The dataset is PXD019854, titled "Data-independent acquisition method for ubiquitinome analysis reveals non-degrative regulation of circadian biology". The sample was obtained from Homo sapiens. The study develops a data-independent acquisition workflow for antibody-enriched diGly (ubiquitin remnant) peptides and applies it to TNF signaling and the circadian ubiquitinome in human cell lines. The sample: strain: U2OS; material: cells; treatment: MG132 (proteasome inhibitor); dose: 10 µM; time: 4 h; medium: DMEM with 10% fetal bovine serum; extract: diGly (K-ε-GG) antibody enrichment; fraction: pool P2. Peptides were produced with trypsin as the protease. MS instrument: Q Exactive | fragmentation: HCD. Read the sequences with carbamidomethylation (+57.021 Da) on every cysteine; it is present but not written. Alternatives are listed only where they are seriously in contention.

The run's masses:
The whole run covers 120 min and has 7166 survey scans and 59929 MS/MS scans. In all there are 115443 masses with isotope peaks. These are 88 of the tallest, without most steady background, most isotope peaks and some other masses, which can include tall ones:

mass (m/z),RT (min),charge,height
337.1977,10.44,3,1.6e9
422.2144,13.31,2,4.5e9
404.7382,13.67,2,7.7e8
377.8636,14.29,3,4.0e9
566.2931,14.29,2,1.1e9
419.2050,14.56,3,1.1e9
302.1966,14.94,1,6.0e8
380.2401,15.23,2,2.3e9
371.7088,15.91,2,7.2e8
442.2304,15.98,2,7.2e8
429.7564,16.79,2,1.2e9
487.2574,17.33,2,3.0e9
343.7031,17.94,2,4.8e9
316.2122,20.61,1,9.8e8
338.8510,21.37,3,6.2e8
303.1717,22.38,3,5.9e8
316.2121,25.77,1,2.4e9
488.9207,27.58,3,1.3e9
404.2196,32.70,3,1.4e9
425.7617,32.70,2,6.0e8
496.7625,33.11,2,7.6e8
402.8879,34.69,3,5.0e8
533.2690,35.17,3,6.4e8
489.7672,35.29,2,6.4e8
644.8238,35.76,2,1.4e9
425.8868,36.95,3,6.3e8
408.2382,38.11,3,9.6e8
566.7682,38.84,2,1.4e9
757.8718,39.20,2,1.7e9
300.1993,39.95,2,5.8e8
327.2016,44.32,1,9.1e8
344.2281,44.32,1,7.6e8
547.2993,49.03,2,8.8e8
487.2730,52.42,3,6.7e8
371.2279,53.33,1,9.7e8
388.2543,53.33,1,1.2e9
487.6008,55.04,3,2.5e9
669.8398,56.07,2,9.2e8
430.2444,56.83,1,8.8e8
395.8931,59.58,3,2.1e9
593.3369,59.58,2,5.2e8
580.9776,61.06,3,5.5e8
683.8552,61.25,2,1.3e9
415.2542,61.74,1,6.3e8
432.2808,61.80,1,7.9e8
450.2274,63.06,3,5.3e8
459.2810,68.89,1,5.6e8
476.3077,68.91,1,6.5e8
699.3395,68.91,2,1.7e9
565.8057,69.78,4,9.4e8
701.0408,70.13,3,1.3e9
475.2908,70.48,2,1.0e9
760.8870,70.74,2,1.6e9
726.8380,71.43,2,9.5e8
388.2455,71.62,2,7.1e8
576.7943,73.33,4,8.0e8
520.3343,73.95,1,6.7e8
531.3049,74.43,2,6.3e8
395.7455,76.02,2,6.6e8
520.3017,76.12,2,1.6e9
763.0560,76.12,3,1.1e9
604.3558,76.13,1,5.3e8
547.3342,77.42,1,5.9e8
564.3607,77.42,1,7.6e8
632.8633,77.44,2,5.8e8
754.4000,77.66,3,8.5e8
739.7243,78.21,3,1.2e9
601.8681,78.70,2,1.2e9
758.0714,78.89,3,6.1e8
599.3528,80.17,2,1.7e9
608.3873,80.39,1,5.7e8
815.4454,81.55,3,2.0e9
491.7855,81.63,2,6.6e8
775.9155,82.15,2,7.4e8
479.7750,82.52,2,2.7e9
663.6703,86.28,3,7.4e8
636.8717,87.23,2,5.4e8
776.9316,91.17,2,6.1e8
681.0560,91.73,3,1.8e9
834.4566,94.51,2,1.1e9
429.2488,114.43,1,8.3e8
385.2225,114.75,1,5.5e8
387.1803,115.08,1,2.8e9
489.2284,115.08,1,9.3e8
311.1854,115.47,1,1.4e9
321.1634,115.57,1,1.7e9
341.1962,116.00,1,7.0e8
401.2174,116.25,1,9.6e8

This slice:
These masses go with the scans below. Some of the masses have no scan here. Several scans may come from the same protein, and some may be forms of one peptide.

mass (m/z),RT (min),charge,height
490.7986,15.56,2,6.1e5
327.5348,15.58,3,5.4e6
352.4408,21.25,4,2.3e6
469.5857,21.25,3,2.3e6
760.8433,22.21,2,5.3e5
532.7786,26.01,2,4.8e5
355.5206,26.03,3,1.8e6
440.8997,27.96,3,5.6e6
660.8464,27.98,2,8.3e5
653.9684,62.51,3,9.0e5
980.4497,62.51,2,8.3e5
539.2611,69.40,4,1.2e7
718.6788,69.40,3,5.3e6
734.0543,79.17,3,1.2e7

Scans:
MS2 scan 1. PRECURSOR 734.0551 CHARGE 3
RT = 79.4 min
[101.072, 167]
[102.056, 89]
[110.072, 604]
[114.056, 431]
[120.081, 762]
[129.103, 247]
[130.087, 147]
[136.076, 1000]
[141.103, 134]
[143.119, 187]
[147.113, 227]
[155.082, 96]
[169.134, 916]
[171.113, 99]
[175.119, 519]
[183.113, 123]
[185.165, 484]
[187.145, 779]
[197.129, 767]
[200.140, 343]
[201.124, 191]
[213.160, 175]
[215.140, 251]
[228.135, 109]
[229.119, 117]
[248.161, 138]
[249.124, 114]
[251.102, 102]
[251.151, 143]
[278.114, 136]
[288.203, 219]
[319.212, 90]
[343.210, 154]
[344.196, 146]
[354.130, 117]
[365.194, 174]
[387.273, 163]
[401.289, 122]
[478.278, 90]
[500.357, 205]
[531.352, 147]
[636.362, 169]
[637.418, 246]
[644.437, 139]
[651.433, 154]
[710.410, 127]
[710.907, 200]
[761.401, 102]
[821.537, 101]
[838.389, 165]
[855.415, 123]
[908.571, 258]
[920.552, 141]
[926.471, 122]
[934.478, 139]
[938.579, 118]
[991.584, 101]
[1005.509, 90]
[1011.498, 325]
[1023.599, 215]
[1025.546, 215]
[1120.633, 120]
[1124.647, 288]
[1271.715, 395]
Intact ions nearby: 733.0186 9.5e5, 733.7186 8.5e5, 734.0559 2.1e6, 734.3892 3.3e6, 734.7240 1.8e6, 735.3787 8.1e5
Best candidate: NLHLCEAK(+114.04)EAFEIGLLTK
Confidence: confident, 99%
Peak identities:
102.056	immonium E
110.072	immonium H
120.081	immonium F
129.103	y1-H2O+
130.087	y1-NH3+
147.113	y1+
200.140	a2+
228.135	b2+
248.161	y2+
365.194	b3+
478.278	b4+
531.352	y5+
644.437	y6+
838.389	b7+
855.415	b14-NH3++
920.552	y8+
991.584	y9+
1120.633	y10+

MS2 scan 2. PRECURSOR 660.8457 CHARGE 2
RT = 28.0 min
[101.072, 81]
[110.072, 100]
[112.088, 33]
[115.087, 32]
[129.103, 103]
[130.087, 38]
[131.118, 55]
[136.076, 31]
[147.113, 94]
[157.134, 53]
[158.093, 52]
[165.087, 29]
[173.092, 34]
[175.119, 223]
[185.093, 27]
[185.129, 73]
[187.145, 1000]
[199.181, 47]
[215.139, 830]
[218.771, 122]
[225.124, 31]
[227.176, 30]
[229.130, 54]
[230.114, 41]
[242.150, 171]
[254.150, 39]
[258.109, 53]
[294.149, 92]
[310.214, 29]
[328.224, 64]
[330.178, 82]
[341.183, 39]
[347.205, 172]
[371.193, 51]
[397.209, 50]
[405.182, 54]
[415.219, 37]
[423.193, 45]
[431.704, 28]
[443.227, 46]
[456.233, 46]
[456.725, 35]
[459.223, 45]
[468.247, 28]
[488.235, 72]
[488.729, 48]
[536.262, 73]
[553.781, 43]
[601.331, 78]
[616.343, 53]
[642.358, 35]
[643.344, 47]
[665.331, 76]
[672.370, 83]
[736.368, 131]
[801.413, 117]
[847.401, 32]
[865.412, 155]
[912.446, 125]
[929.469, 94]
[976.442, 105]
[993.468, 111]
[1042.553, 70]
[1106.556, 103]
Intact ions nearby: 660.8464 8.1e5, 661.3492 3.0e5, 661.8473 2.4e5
Best candidate: TLIQEAK(+114.04)EM(+15.99)K
Confidence: confident, 99%
Peak identities:
101.072	immonium Q
129.103	y1-H2O+
130.087	y1-NH3+
147.113	y1+
187.145	a2+
199.181	LI-CO internal
215.139	b2+
227.176	LI internal
230.114	QE-CO internal
242.150	IQ internal
258.109	QE internal
294.149	y2+
310.214	b3-H2O+
328.224	b3+
371.193	IQE internal
405.182	y3-H2O+
423.193	y3+
443.227	EAK(+114.04) internal
488.235	y7-H2O++
488.729	y7-NH3++
553.781	y8++
601.331	y4-CH4SO+
665.331	y4+
672.370	y5-CH4SO+
736.368	y5+
801.413	y6-CH4SO+
847.401	y6-H2O+
865.412	y6+
929.469	y7-CH4SO+
976.442	y7-NH3+
993.468	y7+
1042.553	y8-CH4SO+
1106.556	y8+

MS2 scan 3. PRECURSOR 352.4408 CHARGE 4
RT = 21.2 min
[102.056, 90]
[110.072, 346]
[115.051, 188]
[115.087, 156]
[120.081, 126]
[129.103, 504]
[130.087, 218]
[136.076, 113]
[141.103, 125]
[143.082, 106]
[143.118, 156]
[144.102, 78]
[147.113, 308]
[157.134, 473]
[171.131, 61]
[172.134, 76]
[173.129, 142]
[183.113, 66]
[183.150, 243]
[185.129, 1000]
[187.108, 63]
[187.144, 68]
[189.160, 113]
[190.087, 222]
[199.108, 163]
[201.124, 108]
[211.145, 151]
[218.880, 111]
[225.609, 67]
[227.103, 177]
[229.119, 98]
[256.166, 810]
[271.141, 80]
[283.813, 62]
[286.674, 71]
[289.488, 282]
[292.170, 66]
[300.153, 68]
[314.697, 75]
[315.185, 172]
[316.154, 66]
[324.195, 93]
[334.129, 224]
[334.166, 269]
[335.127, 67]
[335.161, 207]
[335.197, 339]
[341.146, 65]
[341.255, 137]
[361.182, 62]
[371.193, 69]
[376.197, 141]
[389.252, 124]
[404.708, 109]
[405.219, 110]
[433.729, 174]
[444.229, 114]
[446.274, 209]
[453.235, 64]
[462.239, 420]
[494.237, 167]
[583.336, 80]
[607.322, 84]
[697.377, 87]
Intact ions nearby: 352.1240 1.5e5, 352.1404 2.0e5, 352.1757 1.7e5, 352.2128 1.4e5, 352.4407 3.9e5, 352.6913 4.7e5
Best candidate: IAALDPENHGK(+114.04)K
Confidence: confident, 99%
Peak identities:
102.056	immonium E
110.072	immonium H
129.103	y1-H2O+
130.087	y1-NH3+
147.113	y1+
157.134	a2+
185.129	b2+
256.166	b3+
292.170	y4++
341.146	PEN internal
371.193	AALD internal
389.252	y2+
404.708	y6-H2O++
446.274	y3+
453.235	y7-H2O++
462.239	y7++
583.336	y4+
697.377	y5+

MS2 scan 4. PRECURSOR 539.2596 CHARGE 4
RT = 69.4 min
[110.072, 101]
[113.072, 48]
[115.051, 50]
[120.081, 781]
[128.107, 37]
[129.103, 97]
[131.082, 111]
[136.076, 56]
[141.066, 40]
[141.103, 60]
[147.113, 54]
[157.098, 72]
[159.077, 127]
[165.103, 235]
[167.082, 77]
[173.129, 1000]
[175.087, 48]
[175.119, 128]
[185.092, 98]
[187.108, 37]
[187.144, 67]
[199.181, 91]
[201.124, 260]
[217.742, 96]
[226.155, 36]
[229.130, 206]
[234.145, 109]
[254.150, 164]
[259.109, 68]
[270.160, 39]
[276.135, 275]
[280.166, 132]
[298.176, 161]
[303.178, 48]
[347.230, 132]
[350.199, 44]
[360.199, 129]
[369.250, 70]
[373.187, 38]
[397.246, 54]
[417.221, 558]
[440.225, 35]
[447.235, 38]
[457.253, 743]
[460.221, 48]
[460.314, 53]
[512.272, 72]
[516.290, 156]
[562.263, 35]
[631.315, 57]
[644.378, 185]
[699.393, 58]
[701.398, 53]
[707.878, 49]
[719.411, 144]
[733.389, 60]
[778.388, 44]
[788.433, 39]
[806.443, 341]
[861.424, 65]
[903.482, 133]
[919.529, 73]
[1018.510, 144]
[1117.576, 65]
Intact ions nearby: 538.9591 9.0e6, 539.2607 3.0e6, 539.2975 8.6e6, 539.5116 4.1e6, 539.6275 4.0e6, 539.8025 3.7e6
Best candidate: FQVDK(+114.04)VNFHM(+15.99)FDVGGQR
Confidence: confident, 99%
Peak identities:
110.072	immonium H
120.081	immonium F
175.119	y1+
259.109	b2-NH3+
276.135	b2+
303.178	y2+
360.199	y3+
417.221	y4+
516.290	y5+
631.315	y6+
778.388	y7+
861.424	y8-CH4SO+

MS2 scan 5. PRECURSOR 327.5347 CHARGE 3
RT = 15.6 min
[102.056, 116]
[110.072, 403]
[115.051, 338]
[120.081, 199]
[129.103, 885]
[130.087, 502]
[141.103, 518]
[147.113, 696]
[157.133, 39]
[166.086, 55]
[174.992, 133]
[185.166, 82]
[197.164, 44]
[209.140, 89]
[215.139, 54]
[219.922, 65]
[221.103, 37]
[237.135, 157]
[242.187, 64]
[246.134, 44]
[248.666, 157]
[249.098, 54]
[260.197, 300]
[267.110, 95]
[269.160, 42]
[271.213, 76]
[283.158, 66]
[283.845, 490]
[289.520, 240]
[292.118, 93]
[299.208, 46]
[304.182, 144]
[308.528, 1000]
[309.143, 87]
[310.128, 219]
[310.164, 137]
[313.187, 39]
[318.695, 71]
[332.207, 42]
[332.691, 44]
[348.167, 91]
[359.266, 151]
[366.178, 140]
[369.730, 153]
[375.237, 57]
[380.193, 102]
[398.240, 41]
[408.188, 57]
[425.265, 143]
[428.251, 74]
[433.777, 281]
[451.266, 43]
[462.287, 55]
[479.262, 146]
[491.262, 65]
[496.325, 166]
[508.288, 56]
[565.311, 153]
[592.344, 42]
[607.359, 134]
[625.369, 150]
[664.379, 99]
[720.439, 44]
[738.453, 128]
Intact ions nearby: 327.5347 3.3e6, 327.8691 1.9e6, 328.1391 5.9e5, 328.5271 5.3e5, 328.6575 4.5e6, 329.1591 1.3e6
Best candidate: K(+114.04)LEHVIK
Confidence: confident, 99%
Peak identities:
102.056	immonium E
110.072	immonium H
129.103	y1-H2O+
130.087	y1-NH3+
147.113	y1+
242.187	y2-H2O+
248.666	y4++
260.197	y2+
304.182	y5-H2O++
313.187	y5++
348.167	EHV-H2O internal
359.266	y3+
366.178	EHV internal
369.730	y6++
380.193	LEH internal
479.262	LEHV internal
496.325	y4+
607.359	y5-H2O+
625.369	y5+
720.439	y6-H2O+
738.453	y6+

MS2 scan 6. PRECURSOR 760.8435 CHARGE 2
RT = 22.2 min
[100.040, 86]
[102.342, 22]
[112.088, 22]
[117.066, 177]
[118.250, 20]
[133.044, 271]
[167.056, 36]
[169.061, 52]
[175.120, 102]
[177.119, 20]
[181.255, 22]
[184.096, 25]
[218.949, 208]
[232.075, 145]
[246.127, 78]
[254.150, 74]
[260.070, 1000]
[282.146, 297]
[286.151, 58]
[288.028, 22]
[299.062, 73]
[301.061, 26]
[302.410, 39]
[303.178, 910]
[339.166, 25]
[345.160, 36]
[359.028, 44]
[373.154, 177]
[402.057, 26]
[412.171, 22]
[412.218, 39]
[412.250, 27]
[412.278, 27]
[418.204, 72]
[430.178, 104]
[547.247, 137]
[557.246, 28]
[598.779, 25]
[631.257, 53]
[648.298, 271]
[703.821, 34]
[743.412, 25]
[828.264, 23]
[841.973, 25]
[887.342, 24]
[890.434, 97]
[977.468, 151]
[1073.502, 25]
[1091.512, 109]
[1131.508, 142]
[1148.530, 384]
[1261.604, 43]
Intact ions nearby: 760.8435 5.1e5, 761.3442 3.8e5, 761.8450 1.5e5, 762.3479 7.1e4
Best candidate: (+42.01)-GCLGNSK(+114.04)TEDQR
Confidence: confident, 99%
Peak identities:
100.040	b1+
112.088	immonium R-NH3
133.044	immonium C(cam)
175.120	y1+
232.075	a2+
260.070	b2+
286.151	y2-NH3+
303.178	y2+
345.160	a3+
373.154	b3+
412.171	b4-H2O+
418.204	y3+
430.178	b4+
547.247	y4+
631.257	b6+
648.298	y5+
890.434	y6+
977.468	y7+
1073.502	y8-H2O+
1091.512	y8+
1131.508	y9-NH3+
1148.530	y9+
1261.604	y10+

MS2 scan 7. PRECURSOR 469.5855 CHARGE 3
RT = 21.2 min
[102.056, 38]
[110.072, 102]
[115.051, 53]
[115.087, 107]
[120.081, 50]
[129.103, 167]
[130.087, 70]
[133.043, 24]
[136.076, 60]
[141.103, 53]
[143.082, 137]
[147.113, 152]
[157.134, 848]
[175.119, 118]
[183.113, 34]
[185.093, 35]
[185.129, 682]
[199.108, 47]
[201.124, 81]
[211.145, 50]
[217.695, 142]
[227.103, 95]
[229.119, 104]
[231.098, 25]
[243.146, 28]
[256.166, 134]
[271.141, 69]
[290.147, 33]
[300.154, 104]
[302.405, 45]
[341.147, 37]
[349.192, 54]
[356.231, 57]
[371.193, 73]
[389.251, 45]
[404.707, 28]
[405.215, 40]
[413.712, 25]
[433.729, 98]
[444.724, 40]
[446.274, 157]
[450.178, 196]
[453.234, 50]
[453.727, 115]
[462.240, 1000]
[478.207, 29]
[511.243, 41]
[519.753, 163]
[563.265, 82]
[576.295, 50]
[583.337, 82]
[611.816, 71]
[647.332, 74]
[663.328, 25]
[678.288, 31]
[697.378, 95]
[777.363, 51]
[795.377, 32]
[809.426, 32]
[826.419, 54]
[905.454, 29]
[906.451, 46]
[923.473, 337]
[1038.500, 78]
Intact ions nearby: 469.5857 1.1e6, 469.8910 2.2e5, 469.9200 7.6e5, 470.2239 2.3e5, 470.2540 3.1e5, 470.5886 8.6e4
Same neutral mass as scan 3, in a different charge state and at about the same time. Shared peaks include that scan's b2+, b3+, y1+, y2+, y3+, y4+, y5+ and y7++.
Best candidate: IAALDPENHGK(+114.04)K
Confidence: confident, 99%
Peak identities:
102.056	immonium E
110.072	immonium H
115.087	AA-CO internal
129.103	y1-H2O+
130.087	y1-NH3+
143.082	AA internal
147.113	y1+
157.134	a2+
185.129	b2+
199.108	PE-CO internal
201.124	LD-CO internal
227.103	PE internal
229.119	LD internal
256.166	b3+
300.154	ALD internal
341.147	PEN internal
349.192	y5++
371.193	AALD internal
389.251	y2+
404.707	y6-H2O++
413.712	y6++
446.274	y3+
453.234	y7-H2O++
453.727	y7-NH3++
462.240	y7++
478.207	PENH internal
511.243	y8-NH3++
519.753	y8++
576.295	y9++
583.337	y4+
611.816	y10++
647.332	y11++
697.378	y5+
777.363	PENHGK(+114.04) internal
826.419	y6+
905.454	y7-H2O+
906.451	y7-NH3+
923.473	y7+
1038.500	y8+

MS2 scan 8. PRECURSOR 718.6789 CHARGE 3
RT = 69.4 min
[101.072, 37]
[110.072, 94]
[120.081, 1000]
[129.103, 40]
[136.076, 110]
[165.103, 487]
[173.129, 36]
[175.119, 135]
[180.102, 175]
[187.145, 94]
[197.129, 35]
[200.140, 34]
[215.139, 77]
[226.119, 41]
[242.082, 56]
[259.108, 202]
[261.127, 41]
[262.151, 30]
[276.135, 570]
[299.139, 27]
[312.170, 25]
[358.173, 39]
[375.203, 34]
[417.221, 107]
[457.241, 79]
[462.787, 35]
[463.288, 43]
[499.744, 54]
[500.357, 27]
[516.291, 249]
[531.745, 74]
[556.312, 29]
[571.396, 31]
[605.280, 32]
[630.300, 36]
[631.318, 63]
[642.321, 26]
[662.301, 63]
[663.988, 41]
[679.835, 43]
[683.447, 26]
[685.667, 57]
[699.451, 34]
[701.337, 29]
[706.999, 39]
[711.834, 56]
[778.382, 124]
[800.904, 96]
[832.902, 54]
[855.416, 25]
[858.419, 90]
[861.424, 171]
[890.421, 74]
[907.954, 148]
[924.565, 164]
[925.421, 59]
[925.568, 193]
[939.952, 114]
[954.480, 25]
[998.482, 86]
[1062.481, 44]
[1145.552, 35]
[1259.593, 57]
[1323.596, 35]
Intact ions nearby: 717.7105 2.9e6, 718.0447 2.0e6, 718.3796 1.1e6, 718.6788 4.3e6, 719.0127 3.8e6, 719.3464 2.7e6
Same neutral mass as scan 4, in a different charge state and at about the same time. Shared peaks include that scan's b2+, y1+, y4+, y5+, y6+ and y7+.
Best candidate: FQVDK(+114.04)VNFHM(+15.99)FDVGGQR
Confidence: confident, 99%
Peak identities:
101.072	immonium Q
110.072	immonium H
120.081	immonium F
175.119	y1+
259.108	b2-NH3+
276.135	b2+
358.173	b3-NH3+
375.203	b3+
417.221	y4+
457.241	VDK(+114.04) internal
499.744	y9-CH4SO++
516.291	y5+
531.745	y9++
556.312	VDK(+114.04)V internal
605.280	y10++
630.300	y11-CH4SO++
631.318	y6+
662.301	y11++
679.835	y12-CH4SO++
711.834	y12++
778.382	y7+
800.904	y13-CH4SO++
832.902	y13++
858.419	y14-CH4SO++
861.424	y8-CH4SO+
890.421	y14++
907.954	y15-CH4SO++
925.421	y8+
939.952	y15++
998.482	y9-CH4SO+
1062.481	y9+
1145.552	y10-CH4SO+
1259.593	y11-CH4SO+
1323.596	y11+

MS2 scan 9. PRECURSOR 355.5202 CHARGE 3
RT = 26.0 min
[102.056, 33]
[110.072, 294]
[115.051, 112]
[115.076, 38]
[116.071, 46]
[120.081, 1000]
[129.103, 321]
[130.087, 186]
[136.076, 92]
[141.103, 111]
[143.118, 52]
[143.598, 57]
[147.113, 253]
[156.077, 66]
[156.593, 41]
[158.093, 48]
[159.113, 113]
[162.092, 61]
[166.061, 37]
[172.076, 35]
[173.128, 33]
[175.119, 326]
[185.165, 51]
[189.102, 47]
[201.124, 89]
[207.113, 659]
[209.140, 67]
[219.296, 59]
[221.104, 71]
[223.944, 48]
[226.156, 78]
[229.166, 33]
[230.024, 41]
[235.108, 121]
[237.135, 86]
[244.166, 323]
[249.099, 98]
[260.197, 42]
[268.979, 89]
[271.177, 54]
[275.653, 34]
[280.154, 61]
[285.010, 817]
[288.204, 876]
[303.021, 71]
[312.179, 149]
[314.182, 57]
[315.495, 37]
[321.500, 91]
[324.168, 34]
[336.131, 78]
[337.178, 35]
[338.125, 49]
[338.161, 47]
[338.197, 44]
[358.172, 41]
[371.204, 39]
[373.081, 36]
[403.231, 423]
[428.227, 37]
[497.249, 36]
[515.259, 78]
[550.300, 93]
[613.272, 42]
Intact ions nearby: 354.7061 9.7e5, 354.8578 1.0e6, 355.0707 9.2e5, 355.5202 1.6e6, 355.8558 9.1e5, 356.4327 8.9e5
Best candidate: K(+114.04)AGGSFDLR
Confidence: confident, 99%
Peak identities:
120.081	immonium F
158.093	y1-NH3+
175.119	y1+
271.177	y2-NH3+
275.653	y4++
288.204	y2+
314.182	b2+
371.204	b3+
403.231	y3+
428.227	b4+
497.249	b5-H2O+
515.259	b5+
550.300	y4+

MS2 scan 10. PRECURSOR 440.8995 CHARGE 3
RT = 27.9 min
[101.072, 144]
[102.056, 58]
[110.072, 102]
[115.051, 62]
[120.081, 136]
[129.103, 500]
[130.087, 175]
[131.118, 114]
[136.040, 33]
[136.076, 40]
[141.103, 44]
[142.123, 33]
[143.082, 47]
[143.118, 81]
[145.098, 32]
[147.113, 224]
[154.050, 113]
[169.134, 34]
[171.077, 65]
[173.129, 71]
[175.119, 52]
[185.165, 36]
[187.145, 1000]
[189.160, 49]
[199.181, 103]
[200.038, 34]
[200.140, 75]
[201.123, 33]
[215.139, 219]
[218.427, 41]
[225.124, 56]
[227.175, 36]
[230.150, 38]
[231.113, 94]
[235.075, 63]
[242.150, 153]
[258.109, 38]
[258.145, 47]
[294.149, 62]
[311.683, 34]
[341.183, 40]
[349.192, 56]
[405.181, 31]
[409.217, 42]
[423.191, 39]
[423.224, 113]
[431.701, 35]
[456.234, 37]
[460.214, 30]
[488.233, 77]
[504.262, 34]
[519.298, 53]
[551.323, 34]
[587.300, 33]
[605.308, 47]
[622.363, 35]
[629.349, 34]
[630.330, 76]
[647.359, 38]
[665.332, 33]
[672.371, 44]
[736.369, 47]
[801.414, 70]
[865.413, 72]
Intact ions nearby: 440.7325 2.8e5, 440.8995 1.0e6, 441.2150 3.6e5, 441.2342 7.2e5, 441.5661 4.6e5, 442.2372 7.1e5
Same neutral mass as scan 2, in a different charge state and at about the same time. Shared peaks include scan 2's b2+, y1+, y2+, y3+, y4+, y5+ and y6+.
Best candidate: TLIQEAK(+114.04)EM(+15.99)K
Confidence: confident, 99%
Peak identities:
101.072	immonium Q
102.056	immonium E
129.103	y1-H2O+
130.087	y1-NH3+
147.113	y1+
187.145	a2+
215.139	b2+
230.150	y2-CH4SO+
294.149	y2+
405.181	y3-H2O+
423.191	y3+
488.233	y7-H2O++
665.332	y4+
672.371	y5-CH4SO+
736.369	y5+
801.414	y6-CH4SO+
865.413	y6+

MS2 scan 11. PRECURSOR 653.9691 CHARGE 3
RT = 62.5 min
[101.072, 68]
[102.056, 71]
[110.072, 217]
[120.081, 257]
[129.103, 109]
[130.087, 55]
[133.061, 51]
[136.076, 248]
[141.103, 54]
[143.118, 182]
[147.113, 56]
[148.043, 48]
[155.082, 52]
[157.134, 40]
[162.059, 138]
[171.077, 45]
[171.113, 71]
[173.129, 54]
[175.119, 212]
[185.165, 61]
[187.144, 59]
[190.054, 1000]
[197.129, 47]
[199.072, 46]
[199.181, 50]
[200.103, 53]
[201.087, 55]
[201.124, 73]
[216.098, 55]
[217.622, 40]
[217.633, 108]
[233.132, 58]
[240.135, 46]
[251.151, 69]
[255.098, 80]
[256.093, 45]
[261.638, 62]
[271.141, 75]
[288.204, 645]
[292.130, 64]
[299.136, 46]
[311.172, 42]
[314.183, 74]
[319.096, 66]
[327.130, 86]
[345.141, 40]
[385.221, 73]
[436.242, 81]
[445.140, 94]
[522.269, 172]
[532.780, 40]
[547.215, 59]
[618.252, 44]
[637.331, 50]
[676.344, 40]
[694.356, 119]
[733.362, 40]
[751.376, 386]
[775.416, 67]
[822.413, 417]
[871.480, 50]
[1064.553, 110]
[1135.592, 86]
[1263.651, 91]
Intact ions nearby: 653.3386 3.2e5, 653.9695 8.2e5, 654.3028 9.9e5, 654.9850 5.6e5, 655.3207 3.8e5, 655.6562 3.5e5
Best candidate: (+42.01)-M(+15.99)ESGAYGAAK(+114.04)AGGSFDLR
Confidence: confident, 99%
Peak identities:
102.056	immonium E
120.081	immonium F
136.076	immonium Y
162.059	a1+
175.119	y1+
190.054	b1+
200.103	GAA internal
216.098	SGA internal
255.098	b2-CH4SO+
288.204	y2+
292.130	GAY internal
314.183	AK(+114.04) internal
319.096	b2+
345.141	ESGA internal
385.221	y3-H2O+
445.140	b4-H2O+
532.780	y9++
637.331	y5+
676.344	y6-H2O+
694.356	y6+
733.362	y7-H2O+
751.376	y7+
822.413	y8+
1064.553	y9+
1135.592	y10+
1263.651	y12+

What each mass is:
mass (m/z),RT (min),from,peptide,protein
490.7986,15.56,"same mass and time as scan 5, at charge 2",K(+114.04)LEHVIK,CCNT1 (or a close relative)
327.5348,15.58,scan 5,K(+114.04)LEHVIK,CCNT1 (or a close relative)
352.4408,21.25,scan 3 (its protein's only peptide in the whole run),IAALDPENHGK(+114.04)K,EIF2AK3 (rests on one peptide)
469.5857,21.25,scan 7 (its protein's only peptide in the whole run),IAALDPENHGK(+114.04)K,EIF2AK3 (rests on one peptide)
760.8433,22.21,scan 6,(+42.01)-GCLGNSK(+114.04)TEDQR,GNAS
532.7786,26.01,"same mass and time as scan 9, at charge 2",K(+114.04)AGGSFDLR,SYNGR2
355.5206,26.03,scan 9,K(+114.04)AGGSFDLR,SYNGR2
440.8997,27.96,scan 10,TLIQEAK(+114.04)EM(+15.99)K,ALPK1
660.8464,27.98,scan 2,TLIQEAK(+114.04)EM(+15.99)K,ALPK1
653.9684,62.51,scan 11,(+42.01)-M(+15.99)ESGAYGAAK(+114.04)AGGSFDLR,SYNGR2
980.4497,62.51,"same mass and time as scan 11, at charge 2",(+42.01)-M(+15.99)ESGAYGAAK(+114.04)AGGSFDLR,SYNGR2
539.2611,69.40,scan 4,FQVDK(+114.04)VNFHM(+15.99)FDVGGQR,GNAS (or a close relative)
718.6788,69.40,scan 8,FQVDK(+114.04)VNFHM(+15.99)FDVGGQR,GNAS (or a close relative)
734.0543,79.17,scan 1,NLHLCEAK(+114.04)EAFEIGLLTK,ALPK1

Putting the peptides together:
- Scans 1, 2 and 10: 2 peptides of Alpha-protein kinase 1 (ALPK1, Q96QP1). These scans cover residues 49-58 and 322-339 of its 1244 residues.
- Scans 4, 6 and 8: 2 peptides of Guanine nucleotide-binding protein G(s) subunit alpha isoforms short (GNAS, P63092). These scans cover residues 2-13 and 212-228 of its 394 residues. 1 of the peptides could also come from a close relative.
- Scans 9 and 11: 2 peptides of Synaptogyrin-2 (SYNGR2, O43760). These scans cover residues 1-18 of its 224 residues.